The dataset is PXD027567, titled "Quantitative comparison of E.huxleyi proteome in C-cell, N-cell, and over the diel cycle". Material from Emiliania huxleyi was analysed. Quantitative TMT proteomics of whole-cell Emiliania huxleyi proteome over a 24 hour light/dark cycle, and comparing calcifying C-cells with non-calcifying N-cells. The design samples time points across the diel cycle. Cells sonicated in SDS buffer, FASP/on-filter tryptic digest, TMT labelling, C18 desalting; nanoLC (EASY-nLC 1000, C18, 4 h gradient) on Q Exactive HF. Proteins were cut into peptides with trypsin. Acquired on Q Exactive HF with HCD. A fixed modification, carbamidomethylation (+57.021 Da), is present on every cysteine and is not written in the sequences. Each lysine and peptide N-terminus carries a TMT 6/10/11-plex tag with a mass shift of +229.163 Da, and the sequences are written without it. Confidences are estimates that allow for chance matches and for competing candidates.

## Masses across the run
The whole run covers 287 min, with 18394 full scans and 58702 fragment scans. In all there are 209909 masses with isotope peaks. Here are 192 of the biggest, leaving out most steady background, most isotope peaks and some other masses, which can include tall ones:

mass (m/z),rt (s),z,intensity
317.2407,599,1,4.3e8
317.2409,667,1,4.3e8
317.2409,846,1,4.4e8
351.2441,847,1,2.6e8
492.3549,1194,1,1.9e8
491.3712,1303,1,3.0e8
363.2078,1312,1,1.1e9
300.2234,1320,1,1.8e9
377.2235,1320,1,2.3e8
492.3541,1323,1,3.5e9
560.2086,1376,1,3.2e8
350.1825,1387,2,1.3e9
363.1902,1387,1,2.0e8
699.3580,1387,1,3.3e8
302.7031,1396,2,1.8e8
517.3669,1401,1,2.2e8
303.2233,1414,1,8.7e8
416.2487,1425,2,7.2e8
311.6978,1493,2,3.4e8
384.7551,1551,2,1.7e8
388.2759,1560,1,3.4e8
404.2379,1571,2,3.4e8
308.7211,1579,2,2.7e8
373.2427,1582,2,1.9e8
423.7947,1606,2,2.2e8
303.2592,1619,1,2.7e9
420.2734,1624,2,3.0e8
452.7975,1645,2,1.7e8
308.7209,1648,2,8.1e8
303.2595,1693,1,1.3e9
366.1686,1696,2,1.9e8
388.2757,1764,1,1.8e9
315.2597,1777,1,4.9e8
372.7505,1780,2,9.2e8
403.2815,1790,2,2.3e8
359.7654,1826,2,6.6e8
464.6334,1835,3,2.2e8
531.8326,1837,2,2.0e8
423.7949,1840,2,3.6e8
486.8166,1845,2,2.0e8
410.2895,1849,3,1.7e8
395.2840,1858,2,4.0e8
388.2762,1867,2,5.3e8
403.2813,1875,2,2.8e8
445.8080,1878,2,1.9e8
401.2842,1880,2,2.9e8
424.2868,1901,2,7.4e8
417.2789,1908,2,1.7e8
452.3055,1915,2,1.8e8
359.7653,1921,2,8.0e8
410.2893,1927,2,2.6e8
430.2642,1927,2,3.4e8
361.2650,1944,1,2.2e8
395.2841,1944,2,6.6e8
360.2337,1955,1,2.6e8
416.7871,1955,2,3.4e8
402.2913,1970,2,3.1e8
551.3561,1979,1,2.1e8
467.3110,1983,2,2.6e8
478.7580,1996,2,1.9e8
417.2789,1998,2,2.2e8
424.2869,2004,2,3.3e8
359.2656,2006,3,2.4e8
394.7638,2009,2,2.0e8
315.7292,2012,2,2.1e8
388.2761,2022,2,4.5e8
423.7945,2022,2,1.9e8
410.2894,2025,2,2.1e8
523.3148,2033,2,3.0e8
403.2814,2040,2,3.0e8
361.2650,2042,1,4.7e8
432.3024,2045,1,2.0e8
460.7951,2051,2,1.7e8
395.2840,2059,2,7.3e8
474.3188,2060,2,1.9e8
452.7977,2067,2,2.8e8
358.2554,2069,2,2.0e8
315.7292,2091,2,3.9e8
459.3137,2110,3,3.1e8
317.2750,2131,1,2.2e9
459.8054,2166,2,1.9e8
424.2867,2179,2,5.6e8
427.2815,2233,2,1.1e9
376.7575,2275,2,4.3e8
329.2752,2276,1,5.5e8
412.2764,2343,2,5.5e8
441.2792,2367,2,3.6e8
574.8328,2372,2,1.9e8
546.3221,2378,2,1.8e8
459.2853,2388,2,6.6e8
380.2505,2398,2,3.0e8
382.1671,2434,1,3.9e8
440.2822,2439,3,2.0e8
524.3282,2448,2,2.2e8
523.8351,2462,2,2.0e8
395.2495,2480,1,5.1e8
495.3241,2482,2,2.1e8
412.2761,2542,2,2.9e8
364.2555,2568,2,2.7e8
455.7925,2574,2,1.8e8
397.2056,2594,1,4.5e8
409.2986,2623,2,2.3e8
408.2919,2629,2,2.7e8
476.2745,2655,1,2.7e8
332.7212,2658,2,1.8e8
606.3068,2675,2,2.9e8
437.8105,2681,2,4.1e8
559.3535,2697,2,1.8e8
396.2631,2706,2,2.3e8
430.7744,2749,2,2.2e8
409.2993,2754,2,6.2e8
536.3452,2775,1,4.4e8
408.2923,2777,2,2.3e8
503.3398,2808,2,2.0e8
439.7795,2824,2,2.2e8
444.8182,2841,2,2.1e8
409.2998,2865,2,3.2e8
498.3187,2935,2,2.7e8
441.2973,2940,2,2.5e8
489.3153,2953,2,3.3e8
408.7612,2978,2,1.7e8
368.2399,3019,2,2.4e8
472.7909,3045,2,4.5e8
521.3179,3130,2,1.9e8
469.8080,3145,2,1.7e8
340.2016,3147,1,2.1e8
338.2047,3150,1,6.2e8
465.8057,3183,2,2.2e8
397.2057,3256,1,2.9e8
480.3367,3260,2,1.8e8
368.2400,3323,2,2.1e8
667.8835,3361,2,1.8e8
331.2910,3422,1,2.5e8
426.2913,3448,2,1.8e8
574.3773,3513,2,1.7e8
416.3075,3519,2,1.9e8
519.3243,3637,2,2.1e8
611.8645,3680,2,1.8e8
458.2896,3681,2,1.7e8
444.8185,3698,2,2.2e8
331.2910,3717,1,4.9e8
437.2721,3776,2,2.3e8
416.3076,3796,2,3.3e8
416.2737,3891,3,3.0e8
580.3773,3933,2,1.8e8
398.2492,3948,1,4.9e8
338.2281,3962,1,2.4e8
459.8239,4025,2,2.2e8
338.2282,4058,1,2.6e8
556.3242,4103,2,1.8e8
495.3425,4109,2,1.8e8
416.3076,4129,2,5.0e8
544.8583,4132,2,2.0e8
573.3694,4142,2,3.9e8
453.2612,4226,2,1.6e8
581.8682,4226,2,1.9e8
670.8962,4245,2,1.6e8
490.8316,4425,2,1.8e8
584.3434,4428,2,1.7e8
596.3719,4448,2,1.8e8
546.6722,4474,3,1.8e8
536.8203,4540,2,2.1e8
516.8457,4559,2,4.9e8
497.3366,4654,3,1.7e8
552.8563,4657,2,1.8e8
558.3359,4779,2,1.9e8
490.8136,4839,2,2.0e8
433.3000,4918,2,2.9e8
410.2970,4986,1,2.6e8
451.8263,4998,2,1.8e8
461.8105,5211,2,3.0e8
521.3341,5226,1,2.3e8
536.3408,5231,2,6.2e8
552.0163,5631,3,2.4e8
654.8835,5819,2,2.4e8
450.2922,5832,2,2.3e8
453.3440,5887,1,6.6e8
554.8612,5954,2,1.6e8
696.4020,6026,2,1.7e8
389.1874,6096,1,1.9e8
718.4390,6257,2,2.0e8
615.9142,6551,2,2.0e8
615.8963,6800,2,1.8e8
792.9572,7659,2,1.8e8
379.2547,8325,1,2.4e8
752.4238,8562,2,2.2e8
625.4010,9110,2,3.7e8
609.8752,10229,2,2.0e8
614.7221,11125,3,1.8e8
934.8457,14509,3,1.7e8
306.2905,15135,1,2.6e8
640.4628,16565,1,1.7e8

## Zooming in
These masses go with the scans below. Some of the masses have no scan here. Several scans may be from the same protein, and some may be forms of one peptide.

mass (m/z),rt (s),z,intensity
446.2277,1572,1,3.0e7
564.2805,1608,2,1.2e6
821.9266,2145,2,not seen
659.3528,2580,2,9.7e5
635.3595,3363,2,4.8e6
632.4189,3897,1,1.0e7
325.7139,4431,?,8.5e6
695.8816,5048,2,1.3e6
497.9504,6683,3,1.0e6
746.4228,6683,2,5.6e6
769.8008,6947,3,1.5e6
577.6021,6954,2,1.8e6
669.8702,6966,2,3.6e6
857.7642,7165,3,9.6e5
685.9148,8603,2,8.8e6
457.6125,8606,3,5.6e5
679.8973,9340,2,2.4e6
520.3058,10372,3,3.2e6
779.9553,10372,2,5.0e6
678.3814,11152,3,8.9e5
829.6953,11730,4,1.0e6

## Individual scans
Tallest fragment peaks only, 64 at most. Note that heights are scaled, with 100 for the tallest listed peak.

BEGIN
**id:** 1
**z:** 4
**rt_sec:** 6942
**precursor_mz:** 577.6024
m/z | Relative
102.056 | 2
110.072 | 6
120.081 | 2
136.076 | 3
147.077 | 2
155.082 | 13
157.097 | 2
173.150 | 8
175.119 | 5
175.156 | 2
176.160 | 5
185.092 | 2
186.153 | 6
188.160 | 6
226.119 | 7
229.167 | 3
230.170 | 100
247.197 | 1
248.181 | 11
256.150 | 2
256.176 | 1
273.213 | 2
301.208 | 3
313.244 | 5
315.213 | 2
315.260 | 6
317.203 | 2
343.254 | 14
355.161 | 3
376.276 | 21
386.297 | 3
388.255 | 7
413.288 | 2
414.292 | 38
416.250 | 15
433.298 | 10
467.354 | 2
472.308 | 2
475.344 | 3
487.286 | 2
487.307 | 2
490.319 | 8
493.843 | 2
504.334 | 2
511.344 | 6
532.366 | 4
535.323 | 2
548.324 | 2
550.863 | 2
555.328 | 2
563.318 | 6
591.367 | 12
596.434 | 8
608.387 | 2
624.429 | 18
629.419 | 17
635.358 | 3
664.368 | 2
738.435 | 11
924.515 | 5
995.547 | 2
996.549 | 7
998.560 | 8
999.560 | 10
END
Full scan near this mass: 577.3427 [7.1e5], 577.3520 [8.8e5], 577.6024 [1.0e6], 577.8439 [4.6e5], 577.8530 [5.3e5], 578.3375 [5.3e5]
Assignments: y1 376.276; y2 475.344; y3 532.366; y4 629.419; y4²⁺ 315.213; y5²⁺ 493.843; y6²⁺ 550.863; b1 343.254; b2 414.292; b3 511.344; b4 624.429; a1 315.260; a2 386.297; a4 596.434; internal PGA 226.119; internal PGAE 355.161; immonium E 102.056; whole tag 230.170
Top candidate: LAPLPGAENNNKPGVK picked at isotope +1
Reliability: 0.99
From: Uncharacterized protein (EMIHUDRAFT_433056, R1D8N1)

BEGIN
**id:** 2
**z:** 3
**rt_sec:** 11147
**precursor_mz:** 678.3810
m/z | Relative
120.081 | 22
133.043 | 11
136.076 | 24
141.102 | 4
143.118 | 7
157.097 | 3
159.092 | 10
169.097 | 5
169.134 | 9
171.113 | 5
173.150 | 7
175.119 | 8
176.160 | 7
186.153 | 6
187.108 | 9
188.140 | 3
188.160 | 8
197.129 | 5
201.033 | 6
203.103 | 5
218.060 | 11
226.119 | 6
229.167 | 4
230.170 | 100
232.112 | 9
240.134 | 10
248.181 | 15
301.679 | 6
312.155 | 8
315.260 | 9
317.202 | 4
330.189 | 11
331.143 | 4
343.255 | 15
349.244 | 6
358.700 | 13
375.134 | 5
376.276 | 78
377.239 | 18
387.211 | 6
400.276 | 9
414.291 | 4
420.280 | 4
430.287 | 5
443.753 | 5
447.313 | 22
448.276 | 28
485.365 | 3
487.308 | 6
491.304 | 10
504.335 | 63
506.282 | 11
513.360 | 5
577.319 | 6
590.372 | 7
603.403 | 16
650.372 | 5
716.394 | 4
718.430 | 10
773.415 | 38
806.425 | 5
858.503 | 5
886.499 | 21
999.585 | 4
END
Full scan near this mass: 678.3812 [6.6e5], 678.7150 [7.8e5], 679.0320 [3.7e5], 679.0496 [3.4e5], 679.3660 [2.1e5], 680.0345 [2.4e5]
Assignments: y1 376.276; y2 447.313; y3 504.335; y4 603.403; y5 718.430; b1 377.239; b2 448.276; b6 716.394; b7 773.415; b8 886.499; b9 999.585; y2-NH3 430.287; y3-NH3 487.308; y11-H2O²⁺ 650.372; a1 349.244; a2 420.280; a8 858.503; internal AP-CO 141.102; internal GI-CO 143.118; internal VG 157.097; internal AP 169.097; internal GI 171.113; internal GC 218.060; internal APG 226.119; internal LGC 331.143; internal CVD 375.134; immonium F 120.081; immonium C(cam) 133.043; whole tag 230.170
Top candidate: FAPGGGGILGCVDVGAK
Reliability: 0.99
From: Uncharacterized protein (EMIHUDRAFT_433056, R1D8N1)

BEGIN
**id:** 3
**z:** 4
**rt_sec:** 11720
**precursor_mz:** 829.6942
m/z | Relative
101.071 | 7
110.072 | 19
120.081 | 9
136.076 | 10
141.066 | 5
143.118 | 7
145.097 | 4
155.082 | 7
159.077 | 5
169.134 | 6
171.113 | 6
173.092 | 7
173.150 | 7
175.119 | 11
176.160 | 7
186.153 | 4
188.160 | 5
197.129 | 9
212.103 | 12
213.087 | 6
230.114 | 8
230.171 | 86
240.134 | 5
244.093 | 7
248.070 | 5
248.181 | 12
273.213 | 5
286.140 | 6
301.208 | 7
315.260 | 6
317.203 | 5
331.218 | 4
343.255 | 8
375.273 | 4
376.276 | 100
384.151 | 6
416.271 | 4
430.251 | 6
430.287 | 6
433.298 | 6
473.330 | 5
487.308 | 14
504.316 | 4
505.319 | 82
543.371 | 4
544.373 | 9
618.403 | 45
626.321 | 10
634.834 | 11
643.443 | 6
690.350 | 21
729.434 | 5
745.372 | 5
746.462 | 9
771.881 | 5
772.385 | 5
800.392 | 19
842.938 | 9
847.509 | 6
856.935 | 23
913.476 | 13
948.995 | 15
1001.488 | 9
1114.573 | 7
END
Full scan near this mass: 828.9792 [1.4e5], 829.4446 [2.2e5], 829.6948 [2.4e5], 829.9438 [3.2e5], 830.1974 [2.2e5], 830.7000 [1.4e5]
Assignments: y1 376.276; y2 505.319; y3 618.403; y4 746.462; y5 847.509; b1 301.208; b2 430.251; b4 745.372; b7 1001.488; b8 1114.573; b9²⁺ 626.321; b10²⁺ 690.350; b11²⁺ 771.881; b12²⁺ 800.392; b13²⁺ 856.935; b14²⁺ 913.476; b15²⁺ 948.995; y2-H2O 487.308; y4-NH3 729.434; a1 273.213; internal GT-H2O 141.066; internal GL-CO 143.118; internal TA-CO 145.097; internal TA-H2O 155.082; internal GT 159.077; internal GL 171.113; internal TA 173.092; internal TQ-H2O 212.103; internal TQ 230.114; internal AGD 244.093; immonium Q 101.071; immonium H 110.072; immonium Y 136.076; whole tag 230.171; b11²⁺ isotope 772.385
Top candidate: AEWEAGQLHQYGLIAVGTAGDATQLEK picked at isotope +1
Reliability: 0.99
From: Uncharacterized protein (EMIHUDRAFT_433056, R1D8N1)

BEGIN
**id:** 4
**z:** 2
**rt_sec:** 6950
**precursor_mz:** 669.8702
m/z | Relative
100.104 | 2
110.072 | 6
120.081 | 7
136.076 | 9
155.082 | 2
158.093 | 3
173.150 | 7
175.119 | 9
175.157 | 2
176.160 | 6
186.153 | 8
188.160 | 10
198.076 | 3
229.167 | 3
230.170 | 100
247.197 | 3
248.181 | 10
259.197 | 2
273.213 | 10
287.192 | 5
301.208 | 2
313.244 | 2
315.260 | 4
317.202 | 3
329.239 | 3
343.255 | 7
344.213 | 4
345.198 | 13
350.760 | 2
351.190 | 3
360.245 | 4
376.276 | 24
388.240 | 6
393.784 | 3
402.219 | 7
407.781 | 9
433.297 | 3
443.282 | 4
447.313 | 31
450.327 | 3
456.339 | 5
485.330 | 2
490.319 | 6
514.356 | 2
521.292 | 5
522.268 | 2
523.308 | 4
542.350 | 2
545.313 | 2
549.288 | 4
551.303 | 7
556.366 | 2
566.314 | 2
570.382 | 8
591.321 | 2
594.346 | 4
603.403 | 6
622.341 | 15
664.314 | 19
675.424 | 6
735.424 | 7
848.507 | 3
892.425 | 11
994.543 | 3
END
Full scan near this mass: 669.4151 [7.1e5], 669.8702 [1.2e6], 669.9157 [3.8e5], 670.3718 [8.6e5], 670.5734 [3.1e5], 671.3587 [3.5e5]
Assignments: y1 376.276; y2 447.313; y4 675.424; y7 994.543; b1 345.198; b2 402.219; b3 549.288; b4 664.314; b6 892.425; y3-NH3 545.313; a1 317.202; a3 521.292; immonium F 120.081; whole tag 230.170
Top candidate: DGFDLDAK
Reliability: 0.99
From: Uncharacterized protein (EMIHUDRAFT_433056, R1D8N1)

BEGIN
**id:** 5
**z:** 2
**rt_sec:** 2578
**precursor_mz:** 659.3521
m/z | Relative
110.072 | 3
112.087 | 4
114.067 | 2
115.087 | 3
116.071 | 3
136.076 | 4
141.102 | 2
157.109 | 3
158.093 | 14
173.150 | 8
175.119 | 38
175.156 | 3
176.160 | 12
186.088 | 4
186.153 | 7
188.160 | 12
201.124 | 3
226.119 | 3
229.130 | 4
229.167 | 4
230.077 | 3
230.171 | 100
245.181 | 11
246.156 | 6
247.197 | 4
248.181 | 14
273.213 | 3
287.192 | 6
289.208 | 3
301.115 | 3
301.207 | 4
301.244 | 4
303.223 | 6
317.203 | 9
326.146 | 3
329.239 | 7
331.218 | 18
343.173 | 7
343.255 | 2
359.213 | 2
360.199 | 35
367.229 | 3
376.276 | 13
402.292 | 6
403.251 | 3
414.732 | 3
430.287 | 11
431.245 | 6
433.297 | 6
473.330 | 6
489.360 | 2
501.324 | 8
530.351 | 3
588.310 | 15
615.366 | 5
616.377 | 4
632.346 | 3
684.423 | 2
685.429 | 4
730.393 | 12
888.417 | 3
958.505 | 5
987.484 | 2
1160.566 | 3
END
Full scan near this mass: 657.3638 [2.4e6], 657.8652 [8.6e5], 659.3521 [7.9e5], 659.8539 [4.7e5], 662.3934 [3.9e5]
Assignments: y1 175.119; y2 246.156; y3 360.199; y5 588.310; y8 888.417; y9 987.484; b1 331.218; b2 430.287; b3 501.324; b4 615.366; b5 730.393; b7 958.505; y1-H2O 157.109; y1-NH3 158.093; y2-NH3 229.130; y3-NH3 343.173; a1 303.223; a2 402.292; a3 473.330; internal AND 301.115; immonium R-NH3 112.087; whole tag 230.171
Top candidate: TVANDLDNAR
Reliability: 0.99
From: Acyl-coenzyme A oxidase (EMIHUDRAFT_440481, R1FU73)

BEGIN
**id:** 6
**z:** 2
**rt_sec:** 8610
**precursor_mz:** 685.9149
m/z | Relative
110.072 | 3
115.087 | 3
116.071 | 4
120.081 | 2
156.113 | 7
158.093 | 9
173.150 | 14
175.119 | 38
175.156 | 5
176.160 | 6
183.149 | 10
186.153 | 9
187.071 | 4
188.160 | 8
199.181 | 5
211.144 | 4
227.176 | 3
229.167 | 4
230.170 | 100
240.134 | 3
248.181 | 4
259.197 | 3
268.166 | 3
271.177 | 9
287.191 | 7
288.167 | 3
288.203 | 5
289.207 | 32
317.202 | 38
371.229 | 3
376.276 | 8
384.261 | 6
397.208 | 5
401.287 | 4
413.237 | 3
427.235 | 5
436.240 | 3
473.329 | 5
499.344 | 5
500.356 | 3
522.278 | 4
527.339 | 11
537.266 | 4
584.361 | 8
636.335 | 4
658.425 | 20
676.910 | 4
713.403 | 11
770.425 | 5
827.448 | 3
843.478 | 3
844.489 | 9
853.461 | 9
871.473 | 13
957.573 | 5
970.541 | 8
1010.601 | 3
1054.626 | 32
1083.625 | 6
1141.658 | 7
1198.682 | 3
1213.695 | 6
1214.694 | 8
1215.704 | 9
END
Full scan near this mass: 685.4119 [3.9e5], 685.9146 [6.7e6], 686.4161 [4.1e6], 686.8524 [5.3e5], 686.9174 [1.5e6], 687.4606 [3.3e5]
Assignments: y1 175.119; y2 288.203; y3 401.287; y4 500.356; y6 658.425; y8 844.489; y9 957.573; y10 1054.626; b1 317.202; b3 527.339; b4 584.361; b5 713.403; b6 770.425; b7 871.473; b8 970.541; b9 1083.625; y1-NH3 158.093; y2-NH3 271.177; y3-NH3 384.261; b7-H2O 853.461; a1 289.207; a3 499.344; a7 843.478; prec-H2O²⁺ 676.910; internal PL-CO 183.149; internal GE 187.071; internal LL-CO 199.181; internal PL 211.144; internal LL 227.176; internal PLG 268.166; internal GTVL 371.229; internal PLGE 397.208; whole tag 230.170
Top candidate: SPLGEGTVLLR
Reliability: 0.99
From: Large ribosomal subunit protein uL15/eL18 domain-containing protein (EMIHUDRAFT_433854, R1FIZ5)

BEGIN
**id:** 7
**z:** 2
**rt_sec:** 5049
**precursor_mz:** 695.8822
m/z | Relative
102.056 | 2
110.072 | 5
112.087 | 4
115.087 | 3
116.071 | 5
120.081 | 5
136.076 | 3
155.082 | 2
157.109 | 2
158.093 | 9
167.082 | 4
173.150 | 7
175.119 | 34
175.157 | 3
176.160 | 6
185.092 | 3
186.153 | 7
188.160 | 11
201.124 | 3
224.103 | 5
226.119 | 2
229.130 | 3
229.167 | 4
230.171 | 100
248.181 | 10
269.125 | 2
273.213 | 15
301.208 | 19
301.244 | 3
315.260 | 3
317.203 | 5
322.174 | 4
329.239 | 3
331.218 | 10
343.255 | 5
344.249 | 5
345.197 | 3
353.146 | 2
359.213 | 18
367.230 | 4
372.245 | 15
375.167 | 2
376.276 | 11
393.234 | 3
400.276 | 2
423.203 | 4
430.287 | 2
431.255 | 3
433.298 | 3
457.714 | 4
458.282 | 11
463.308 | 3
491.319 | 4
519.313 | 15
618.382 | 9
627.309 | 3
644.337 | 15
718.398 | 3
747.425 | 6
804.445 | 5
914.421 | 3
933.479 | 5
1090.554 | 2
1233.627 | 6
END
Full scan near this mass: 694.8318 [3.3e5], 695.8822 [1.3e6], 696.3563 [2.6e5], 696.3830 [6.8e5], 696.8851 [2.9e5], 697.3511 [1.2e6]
Assignments: y1 175.119; y6 644.337; y10 1090.554; b1 301.208; b2 372.245; b3 519.313; b4 618.382; b5 747.425; b6 804.445; y1-H2O 157.109; y1-NH3 158.093; y6-NH3 627.309; a1 273.213; a2 344.249; a3 491.319; immonium E 102.056; immonium R-NH3 112.087; immonium F 120.081; whole tag 230.171
Top candidate: AAFVEGPSVER
Reliability: 0.99
From: Acyl-coenzyme A oxidase (EMIHUDRAFT_440481, R1FU73)

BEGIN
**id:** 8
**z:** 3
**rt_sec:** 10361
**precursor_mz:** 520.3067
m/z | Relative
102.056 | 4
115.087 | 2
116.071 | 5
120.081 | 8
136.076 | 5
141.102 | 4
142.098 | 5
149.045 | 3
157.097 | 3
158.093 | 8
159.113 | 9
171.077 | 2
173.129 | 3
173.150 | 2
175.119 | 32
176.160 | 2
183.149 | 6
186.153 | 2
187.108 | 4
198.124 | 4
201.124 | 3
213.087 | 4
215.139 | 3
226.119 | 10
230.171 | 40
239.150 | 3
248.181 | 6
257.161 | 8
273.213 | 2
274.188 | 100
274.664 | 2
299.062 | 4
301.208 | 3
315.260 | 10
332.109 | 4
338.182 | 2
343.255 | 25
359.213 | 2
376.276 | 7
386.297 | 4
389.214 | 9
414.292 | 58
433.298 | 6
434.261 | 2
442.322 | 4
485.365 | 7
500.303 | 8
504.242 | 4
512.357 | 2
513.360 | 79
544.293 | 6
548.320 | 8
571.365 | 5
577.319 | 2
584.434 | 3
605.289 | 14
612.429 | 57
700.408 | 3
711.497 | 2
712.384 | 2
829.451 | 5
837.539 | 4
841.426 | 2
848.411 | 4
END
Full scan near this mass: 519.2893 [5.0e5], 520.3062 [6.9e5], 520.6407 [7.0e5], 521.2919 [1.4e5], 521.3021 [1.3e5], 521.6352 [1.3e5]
Assignments: y1 175.119; y2 274.188; y3 389.214; y4 504.242; y5 605.289; y8 848.411; b1 343.255; b2 414.292; b3 513.360; b4 612.429; b5 711.497; y1-NH3 158.093; y2-NH3 257.161; b7-H2O 837.539; a1 315.260; a2 386.297; a3 485.365; a4 584.434; internal VG 157.097; internal SV-CO 159.113; internal VT-CO 173.129; internal SV 187.108; internal VT 201.124; internal TDD 332.109; whole tag 230.171
Top candidate: IAVVVGSVTDDVR
Reliability: 0.99
From: Large ribosomal subunit protein uL15/eL18 domain-containing protein (EMIHUDRAFT_433854, R1FIZ5)

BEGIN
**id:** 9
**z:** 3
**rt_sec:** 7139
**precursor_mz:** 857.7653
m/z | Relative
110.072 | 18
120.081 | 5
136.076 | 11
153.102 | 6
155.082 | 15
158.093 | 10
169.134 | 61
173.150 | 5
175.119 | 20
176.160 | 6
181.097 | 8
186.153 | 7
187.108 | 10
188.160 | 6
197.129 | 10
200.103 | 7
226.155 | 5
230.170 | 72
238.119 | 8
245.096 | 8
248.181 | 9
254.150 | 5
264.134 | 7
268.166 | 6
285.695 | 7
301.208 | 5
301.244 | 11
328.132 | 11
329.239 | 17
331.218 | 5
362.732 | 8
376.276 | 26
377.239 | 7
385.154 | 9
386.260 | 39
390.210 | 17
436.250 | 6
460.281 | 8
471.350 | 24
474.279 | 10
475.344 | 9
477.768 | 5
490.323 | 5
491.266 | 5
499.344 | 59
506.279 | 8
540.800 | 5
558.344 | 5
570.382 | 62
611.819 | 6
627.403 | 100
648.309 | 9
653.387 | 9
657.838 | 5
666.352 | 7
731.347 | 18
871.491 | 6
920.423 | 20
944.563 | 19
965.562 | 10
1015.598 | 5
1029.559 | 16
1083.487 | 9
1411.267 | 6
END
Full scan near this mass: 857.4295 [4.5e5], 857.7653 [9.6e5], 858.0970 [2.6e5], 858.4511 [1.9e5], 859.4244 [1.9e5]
Assignments: no assignments
Top candidate: none found

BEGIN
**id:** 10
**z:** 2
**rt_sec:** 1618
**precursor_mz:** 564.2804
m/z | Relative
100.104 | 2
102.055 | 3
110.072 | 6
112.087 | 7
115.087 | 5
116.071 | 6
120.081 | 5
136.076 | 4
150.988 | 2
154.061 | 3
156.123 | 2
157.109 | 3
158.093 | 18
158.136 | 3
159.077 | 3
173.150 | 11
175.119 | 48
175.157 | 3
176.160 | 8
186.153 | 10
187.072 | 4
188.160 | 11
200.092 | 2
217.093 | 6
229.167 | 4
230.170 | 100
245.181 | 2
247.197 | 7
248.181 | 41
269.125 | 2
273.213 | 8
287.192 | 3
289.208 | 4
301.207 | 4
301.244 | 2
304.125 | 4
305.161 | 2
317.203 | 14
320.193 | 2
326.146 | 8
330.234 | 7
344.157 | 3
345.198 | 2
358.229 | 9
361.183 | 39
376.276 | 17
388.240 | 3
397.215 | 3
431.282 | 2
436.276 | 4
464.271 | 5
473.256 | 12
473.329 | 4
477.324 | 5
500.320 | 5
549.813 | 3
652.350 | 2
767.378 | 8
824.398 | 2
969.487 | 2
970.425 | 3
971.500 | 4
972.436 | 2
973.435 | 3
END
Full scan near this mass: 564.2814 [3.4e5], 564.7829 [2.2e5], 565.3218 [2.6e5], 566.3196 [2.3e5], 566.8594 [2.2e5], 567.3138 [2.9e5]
Assignments: no assignments
Top candidate: no peptide assigned

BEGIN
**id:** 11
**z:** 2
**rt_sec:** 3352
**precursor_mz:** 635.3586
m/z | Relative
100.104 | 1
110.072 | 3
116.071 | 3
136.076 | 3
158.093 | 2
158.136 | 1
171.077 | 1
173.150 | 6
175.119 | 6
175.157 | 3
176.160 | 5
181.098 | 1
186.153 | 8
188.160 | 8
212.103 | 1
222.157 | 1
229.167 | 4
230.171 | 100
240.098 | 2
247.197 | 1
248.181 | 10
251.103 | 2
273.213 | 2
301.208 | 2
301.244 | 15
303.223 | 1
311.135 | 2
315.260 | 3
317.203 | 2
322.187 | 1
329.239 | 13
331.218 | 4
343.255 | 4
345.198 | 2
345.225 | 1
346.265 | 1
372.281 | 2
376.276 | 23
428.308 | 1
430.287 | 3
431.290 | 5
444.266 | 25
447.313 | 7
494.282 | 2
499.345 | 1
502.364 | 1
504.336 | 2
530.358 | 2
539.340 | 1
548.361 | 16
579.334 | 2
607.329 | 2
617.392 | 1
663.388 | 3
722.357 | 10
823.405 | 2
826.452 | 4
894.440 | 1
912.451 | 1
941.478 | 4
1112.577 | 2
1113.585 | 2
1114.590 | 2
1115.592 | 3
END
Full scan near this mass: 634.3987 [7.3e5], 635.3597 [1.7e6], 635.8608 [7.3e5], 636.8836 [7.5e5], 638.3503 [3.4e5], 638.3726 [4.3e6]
Assignments: y1 376.276; y2 447.313; y3 548.361; y4 663.388; y5 826.452; y6 941.478; b1 329.239; b2 444.266; b3 607.329; b4 722.357; b5 823.405; b6 894.440; y2-NH3 430.287; a1 301.244; a3 579.334; immonium Y 136.076; whole tag 230.171
Top candidate: VDYDTAK
Reliability: 0.99
From: Uncharacterized protein (EMIHUDRAFT_433056, R1D8N1)

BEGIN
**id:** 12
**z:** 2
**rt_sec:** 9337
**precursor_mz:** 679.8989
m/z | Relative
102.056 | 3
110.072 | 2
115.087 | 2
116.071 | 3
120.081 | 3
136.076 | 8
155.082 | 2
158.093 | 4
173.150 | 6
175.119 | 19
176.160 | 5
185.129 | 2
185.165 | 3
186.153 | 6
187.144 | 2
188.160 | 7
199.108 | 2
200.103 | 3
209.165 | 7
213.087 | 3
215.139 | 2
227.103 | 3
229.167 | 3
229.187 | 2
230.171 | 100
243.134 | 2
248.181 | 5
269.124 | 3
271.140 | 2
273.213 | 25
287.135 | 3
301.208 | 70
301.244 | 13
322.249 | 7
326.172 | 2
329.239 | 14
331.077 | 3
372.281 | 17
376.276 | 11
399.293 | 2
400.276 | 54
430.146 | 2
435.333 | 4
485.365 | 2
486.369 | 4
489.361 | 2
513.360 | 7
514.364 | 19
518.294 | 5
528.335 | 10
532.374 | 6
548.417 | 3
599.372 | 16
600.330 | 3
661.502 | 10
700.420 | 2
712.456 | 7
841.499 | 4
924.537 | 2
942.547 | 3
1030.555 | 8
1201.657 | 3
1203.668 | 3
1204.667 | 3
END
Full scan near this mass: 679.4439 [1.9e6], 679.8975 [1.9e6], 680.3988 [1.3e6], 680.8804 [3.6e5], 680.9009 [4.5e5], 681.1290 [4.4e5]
Assignments: y1 175.119; y4 518.294; y9 1030.555; b1 329.239; b2 400.276; b3 528.335; b4 599.372; b5 712.456; b6 841.499; b7 942.547; y1-NH3 158.093; y2-NH3 287.135; b7-H2O 924.537; a1 301.244; a2 372.281; internal AQA 271.140; immonium E 102.056; whole tag 230.171
Top candidate: VAQALETLER
Reliability: 0.99
From: Uncharacterized protein (EMIHUDRAFT_433056, R1D8N1)

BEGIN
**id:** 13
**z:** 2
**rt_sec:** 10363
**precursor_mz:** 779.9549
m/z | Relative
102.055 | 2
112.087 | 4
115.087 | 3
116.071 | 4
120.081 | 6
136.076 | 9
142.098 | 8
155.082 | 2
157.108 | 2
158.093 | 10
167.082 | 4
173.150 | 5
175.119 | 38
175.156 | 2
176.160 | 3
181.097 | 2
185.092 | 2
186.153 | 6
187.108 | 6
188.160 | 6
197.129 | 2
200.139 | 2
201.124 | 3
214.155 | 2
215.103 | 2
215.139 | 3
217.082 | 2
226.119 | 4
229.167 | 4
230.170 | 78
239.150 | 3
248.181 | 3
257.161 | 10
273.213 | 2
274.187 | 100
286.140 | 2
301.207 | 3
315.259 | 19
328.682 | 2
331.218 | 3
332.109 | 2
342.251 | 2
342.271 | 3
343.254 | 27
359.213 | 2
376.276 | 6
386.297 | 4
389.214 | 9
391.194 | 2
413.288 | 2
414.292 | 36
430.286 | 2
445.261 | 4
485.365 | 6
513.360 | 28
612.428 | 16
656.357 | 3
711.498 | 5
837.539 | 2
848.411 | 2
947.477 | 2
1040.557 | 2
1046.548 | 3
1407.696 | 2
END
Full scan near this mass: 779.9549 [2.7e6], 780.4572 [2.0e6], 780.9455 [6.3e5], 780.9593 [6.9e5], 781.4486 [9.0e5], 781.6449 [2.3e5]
The same neutral mass as scan 8, in a different charge state and at about the same time. Recurring here: that scan's b2, b3, b4, b5, y1, y2, y3 and y8.
Assignments: y1 175.119; y2 274.187; y3 389.214; y8 848.411; y9 947.477; y10 1046.548; b1 343.254; b2 414.292; b3 513.360; b4 612.428; b5 711.498; y1-H2O 157.108; y1-NH3 158.093; y2-NH3 257.161; b7-H2O 837.539; a1 315.259; a2 386.297; a3 485.365; internal SV 187.108; internal VT 201.124; internal DV 215.103; internal TD 217.082; internal TDD 332.109; immonium R-NH3 112.087; whole tag 230.170
Top candidate: IAVVVGSVTDDVR
Reliability: 0.99
From: Large ribosomal subunit protein uL15/eL18 domain-containing protein (EMIHUDRAFT_433854, R1FIZ5)

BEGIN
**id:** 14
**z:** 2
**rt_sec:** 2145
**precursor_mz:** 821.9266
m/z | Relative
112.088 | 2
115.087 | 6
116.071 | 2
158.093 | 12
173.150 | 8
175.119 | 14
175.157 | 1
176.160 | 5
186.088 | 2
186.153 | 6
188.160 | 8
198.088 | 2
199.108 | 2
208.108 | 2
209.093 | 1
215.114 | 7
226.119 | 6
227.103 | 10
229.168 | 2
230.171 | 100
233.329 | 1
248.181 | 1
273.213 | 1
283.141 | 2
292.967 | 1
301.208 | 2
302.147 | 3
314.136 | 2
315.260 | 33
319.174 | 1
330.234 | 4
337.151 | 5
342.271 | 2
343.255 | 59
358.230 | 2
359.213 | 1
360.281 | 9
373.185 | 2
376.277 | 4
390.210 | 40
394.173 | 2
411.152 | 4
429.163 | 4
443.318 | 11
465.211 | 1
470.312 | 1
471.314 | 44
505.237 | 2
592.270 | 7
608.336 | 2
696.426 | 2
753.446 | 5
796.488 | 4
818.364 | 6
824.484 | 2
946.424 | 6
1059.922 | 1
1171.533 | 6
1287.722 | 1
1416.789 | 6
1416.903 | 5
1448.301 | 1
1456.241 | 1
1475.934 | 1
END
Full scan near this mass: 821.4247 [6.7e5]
Assignments: y1 175.119; y3 319.174; y4 390.210; y5 505.237; y6 592.270; y8 818.364; y10 946.424; y12 1171.533; b1 343.255; b2 471.314; b4 696.426; b5 753.446; b6 824.484; y1-NH3 158.093; y2-NH3 215.114; y3-NH3 302.147; y4-NH3 373.185; a1 315.260; a2 443.318; a6 796.488; internal QG 186.088; internal PE-CO 199.108; internal PE-H2O 209.093; internal QP 226.119; internal PE 227.103; internal PQG 283.141; internal PES 314.136; internal PESD 429.163; immonium R-NH3 112.088; whole tag 230.171
Top candidate: LQPQGAPESDASGR picked at isotope +1
Reliability: 0.99
From: Uncharacterized protein (EMIHUDRAFT_433056, R1D8N1)

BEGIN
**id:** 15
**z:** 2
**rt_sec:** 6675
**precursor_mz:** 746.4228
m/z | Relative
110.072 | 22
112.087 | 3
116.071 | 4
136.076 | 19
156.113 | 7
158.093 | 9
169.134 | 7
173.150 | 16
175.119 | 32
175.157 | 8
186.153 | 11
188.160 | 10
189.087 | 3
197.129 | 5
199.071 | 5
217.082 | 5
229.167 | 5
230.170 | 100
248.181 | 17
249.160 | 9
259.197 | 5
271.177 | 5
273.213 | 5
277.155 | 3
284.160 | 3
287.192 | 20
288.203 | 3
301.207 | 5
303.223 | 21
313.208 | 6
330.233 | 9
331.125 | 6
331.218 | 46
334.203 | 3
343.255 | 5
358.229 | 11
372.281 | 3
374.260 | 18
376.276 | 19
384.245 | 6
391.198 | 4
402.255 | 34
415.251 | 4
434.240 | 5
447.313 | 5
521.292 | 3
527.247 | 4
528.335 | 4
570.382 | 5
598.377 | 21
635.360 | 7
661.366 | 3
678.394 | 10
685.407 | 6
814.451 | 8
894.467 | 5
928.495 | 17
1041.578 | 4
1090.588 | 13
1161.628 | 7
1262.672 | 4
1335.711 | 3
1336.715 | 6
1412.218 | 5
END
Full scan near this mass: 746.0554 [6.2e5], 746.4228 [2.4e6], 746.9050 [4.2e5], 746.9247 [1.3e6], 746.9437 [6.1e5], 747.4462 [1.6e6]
Assignments: y1 175.119; y2 288.203; y5 678.394; y7 894.467; y9 1090.588; y10 1161.628; b1 331.218; b2 402.255; b4 598.377; b5 685.407; b6 814.451; b7 928.495; b8 1041.578; y1-NH3 158.093; y2-NH3 271.177; y3-NH3 434.240; y5-NH3 661.366; b2-H2O 384.245; a1 303.223; a2 374.260; a4 570.382; internal PV-CO 169.134; internal SE-CO 189.087; internal PV 197.129; internal SE-H2O 199.071; internal SE 217.082; internal LY-CO 249.160; internal LY 277.155; internal PVS 284.160; internal SEN 331.125; internal NLY 391.198; internal PVSEN 527.247; immonium R-NH3 112.087; immonium Y 136.076; whole tag 230.170
Top candidate: TAPVSENLYLR
Reliability: 0.99
From: Large ribosomal subunit protein uL15/eL18 domain-containing protein (EMIHUDRAFT_433854, R1FIZ5)

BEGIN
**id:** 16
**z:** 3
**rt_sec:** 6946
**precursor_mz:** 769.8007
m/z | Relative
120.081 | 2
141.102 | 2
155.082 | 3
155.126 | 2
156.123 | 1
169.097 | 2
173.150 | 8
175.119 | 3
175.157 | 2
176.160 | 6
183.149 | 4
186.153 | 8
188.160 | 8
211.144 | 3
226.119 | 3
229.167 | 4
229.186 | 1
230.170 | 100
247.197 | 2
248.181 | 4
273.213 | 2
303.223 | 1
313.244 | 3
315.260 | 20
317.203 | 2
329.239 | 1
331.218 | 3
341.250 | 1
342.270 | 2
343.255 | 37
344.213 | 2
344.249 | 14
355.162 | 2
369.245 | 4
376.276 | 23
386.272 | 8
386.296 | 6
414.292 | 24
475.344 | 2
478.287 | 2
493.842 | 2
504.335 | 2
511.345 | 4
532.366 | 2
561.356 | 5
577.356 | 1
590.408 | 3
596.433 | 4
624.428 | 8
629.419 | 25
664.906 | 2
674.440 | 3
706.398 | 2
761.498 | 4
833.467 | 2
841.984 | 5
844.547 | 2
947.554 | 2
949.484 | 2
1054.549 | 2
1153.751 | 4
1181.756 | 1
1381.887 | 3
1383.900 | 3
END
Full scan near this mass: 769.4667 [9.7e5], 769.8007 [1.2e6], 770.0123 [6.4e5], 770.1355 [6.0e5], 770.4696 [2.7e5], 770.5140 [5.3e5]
Assignments: y1 376.276; y2 475.344; y3 532.366; y4 629.419; y5²⁺ 493.842; y8²⁺ 664.906; y12²⁺ 841.984; b1 343.255; b2 414.292; b3 511.345; b4 624.428; y12-NH3²⁺ 833.467; a1 315.260; a2 386.296; a4 596.433; internal PGA 226.119; internal PGAE 355.162; whole tag 230.170
Top candidate: LAPLPGAENNNKPGVK picked at isotope +1
Reliability: 0.99
From: Uncharacterized protein (EMIHUDRAFT_433056, R1D8N1)

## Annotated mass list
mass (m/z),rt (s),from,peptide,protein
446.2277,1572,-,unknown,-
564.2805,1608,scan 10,unknown,-
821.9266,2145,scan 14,LQPQGAPESDASGR picked at isotope +1,Uncharacterized protein (R1D8N1)
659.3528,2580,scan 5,TVANDLDNAR,Acyl-coenzyme A oxidase (R1FU73)
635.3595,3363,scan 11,VDYDTAK,Uncharacterized protein (R1D8N1)
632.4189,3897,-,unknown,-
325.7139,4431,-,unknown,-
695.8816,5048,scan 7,AAFVEGPSVER,Acyl-coenzyme A oxidase (R1FU73)
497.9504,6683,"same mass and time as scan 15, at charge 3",TAPVSENLYLR,Large ribosomal subunit protein uL15/eL18 domain-containing protein (R1FIZ5)
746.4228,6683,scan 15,TAPVSENLYLR,Large ribosomal subunit protein uL15/eL18 domain-containing protein (R1FIZ5)
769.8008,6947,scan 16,LAPLPGAENNNKPGVK picked at isotope +1,Uncharacterized protein (R1D8N1)
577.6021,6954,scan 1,LAPLPGAENNNKPGVK picked at isotope +1,Uncharacterized protein (R1D8N1)
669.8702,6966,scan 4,DGFDLDAK,Uncharacterized protein (R1D8N1)
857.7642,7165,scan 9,unknown,-
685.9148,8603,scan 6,SPLGEGTVLLR,Large ribosomal subunit protein uL15/eL18 domain-containing protein (R1FIZ5)
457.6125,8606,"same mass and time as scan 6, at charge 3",SPLGEGTVLLR,Large ribosomal subunit protein uL15/eL18 domain-containing protein (R1FIZ5)
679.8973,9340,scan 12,VAQALETLER,Uncharacterized protein (R1D8N1)
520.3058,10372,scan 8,IAVVVGSVTDDVR,Large ribosomal subunit protein uL15/eL18 domain-containing protein (R1FIZ5)
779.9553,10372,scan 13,IAVVVGSVTDDVR,Large ribosomal subunit protein uL15/eL18 domain-containing protein (R1FIZ5)
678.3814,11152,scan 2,FAPGGGGILGCVDVGAK,Uncharacterized protein (R1D8N1)
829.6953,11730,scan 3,AEWEAGQLHQYGLIAVGTAGDATQLEK picked at isotope +1,Uncharacterized protein (R1D8N1)

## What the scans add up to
- Scans 1, 2, 3, 4, 11, 12, 14 and 16: 7 peptides of Uncharacterized protein (EMIHUDRAFT_433056, R1D8N1). These scans cover residues 90-97, 116-131, 201-234, 321-337, 372-385 and 529-538 of its 540 residues.
- Scans 5 and 7: 2 peptides of Acyl-coenzyme A oxidase (EMIHUDRAFT_440481, R1FU73). These scans cover residues 277-286 and 550-560 of its 581 residues.
- Scans 6, 8, 13 and 15: 3 peptides of Large ribosomal subunit protein uL15/eL18 domain-containing protein (EMIHUDRAFT_433854, R1FIZ5). These scans cover residues 19-29, 82-94 and 133-143 of its 190 residues.